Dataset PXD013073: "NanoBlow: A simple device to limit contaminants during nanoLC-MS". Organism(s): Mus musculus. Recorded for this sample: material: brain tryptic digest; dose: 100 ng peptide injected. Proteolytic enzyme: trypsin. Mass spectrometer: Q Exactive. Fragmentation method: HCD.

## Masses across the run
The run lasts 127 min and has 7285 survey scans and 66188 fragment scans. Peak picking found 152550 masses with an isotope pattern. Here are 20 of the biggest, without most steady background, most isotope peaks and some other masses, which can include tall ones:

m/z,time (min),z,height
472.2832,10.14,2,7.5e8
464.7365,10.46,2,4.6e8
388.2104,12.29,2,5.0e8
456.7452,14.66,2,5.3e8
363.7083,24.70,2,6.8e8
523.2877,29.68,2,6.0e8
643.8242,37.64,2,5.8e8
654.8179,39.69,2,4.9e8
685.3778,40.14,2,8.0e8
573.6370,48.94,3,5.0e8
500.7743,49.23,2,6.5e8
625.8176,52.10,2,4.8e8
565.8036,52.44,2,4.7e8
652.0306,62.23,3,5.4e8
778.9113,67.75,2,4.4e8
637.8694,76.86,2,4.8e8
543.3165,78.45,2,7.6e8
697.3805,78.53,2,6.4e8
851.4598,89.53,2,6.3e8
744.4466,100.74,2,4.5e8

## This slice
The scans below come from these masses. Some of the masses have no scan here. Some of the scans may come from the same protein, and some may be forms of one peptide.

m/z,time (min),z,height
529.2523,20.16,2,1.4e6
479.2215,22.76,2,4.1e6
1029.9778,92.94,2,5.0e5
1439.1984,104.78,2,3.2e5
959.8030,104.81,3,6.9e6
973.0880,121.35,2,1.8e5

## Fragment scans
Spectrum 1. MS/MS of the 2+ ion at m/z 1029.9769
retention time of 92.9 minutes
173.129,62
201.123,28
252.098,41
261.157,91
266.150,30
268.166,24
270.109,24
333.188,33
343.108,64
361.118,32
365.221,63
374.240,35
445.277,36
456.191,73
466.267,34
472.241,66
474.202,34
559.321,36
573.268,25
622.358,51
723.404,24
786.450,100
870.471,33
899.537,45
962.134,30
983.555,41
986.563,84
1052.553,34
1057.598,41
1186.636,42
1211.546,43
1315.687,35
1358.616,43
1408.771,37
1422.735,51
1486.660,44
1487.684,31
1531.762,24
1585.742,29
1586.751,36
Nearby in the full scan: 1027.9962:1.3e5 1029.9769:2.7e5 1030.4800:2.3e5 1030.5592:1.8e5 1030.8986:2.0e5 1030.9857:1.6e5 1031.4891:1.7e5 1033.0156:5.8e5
What each peak is: {"333.19": "y3", "343.11": "b3-H2O", "361.12": "b3", "456.19": "b4-H2O", "474.20": "b4", "573.27": "b5", "1211.55": "y10", "1358.62": "y11", "1585.74": "y13", "1586.75": "y13 M+1"}
Assignment: (ac)-AC(cam)SIVQFC(cam)SFQDLQSAR, 90%

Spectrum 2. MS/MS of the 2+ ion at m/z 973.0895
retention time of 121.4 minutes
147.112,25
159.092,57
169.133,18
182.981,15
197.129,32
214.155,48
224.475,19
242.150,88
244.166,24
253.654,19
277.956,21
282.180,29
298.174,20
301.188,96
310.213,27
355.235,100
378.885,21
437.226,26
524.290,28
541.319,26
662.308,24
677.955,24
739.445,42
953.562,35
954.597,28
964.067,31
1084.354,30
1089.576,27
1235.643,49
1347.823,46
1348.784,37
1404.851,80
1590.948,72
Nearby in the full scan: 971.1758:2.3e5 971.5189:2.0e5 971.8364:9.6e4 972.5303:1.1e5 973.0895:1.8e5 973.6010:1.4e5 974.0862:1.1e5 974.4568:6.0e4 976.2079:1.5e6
What each peak is: {"147.11": "y1", "159.09": "imm W", "169.13": "internal-PV-CO", "197.13": "internal-PV", "214.16": "a2", "242.15": "b2", "282.18": "internal-PAL", "298.17": "internal-TPV", "301.19": "y3", "310.21": "internal-PVL", "355.24": "b3", "524.29": "b4-NH3", "541.32": "b4", "739.45": "y7", "953.56": "y9", "964.07": "precursor-H2O 2+", "1347.82": "y13", "1404.85": "y14", "1590.95": "y15"}
Assignment: QLLWGPALLITPVLEPGK, 90%

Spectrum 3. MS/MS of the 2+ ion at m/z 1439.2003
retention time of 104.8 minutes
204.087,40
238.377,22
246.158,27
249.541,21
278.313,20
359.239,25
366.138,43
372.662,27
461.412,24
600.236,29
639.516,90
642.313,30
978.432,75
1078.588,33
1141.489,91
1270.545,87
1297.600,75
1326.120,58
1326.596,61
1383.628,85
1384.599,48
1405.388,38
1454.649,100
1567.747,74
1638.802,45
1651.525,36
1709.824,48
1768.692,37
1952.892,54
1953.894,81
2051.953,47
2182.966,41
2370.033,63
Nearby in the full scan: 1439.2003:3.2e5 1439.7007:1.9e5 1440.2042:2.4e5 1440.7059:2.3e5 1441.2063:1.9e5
What each peak is: {"246.16": "y2", "359.24": "y3", "978.43": "y9", "1141.49": "y10", "1270.55": "y11", "1297.60": "y25 2+", "1326.12": "y26 2+", "1383.63": "y12", "1454.65": "y13", "1567.75": "y14", "1638.80": "y15", "1709.82": "y16", "1952.89": "y18", "1953.89": "y18 M+1", "2051.95": "y19"}
Assignment: ILGPGAGEMVNEAALALEYGASC(cam)EDIAR, 99%

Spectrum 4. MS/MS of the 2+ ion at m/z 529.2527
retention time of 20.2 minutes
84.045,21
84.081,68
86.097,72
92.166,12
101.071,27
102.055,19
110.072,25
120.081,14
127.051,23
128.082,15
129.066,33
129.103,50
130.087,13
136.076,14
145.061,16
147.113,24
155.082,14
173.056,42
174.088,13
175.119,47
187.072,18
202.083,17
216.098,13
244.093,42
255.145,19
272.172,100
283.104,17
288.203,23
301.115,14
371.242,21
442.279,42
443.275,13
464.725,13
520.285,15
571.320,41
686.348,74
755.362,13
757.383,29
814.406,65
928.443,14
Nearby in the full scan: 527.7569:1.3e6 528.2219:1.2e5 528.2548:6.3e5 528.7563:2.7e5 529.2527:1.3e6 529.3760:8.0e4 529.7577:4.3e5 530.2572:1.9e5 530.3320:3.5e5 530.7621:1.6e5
What each peak is: {"84.05": "imm E-H2O", "101.07": "internal-AG-CO", "102.06": "imm E", "129.07": "internal-AG", "145.06": "a2", "173.06": "b2", "175.12": "y1", "187.07": "internal-DA", "216.10": "a3", "244.09": "b3", "255.15": "y2-NH3", "272.17": "y2", "283.10": "b4-H2O", "301.12": "b4", "371.24": "y3", "442.28": "y4", "571.32": "y5", "686.35": "y6", "757.38": "y7", "814.41": "y8"}
Assignment: GDAGADEAVPR, 99%

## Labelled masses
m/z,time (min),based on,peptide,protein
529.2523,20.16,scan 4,GDAGADEAVPR,Frrs1l
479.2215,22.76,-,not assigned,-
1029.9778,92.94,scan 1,(ac)-AC(cam)SIVQFC(cam)SFQDLQSAR,Rab3gap2
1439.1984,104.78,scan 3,ILGPGAGEMVNEAALALEYGASC(cam)EDIAR,Dld
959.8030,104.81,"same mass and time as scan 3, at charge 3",ILGPGAGEMVNEAALALEYGASC(cam)EDIAR,Dld
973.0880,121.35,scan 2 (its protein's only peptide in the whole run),QLLWGPALLITPVLEPGK,Gaa (rests on one peptide)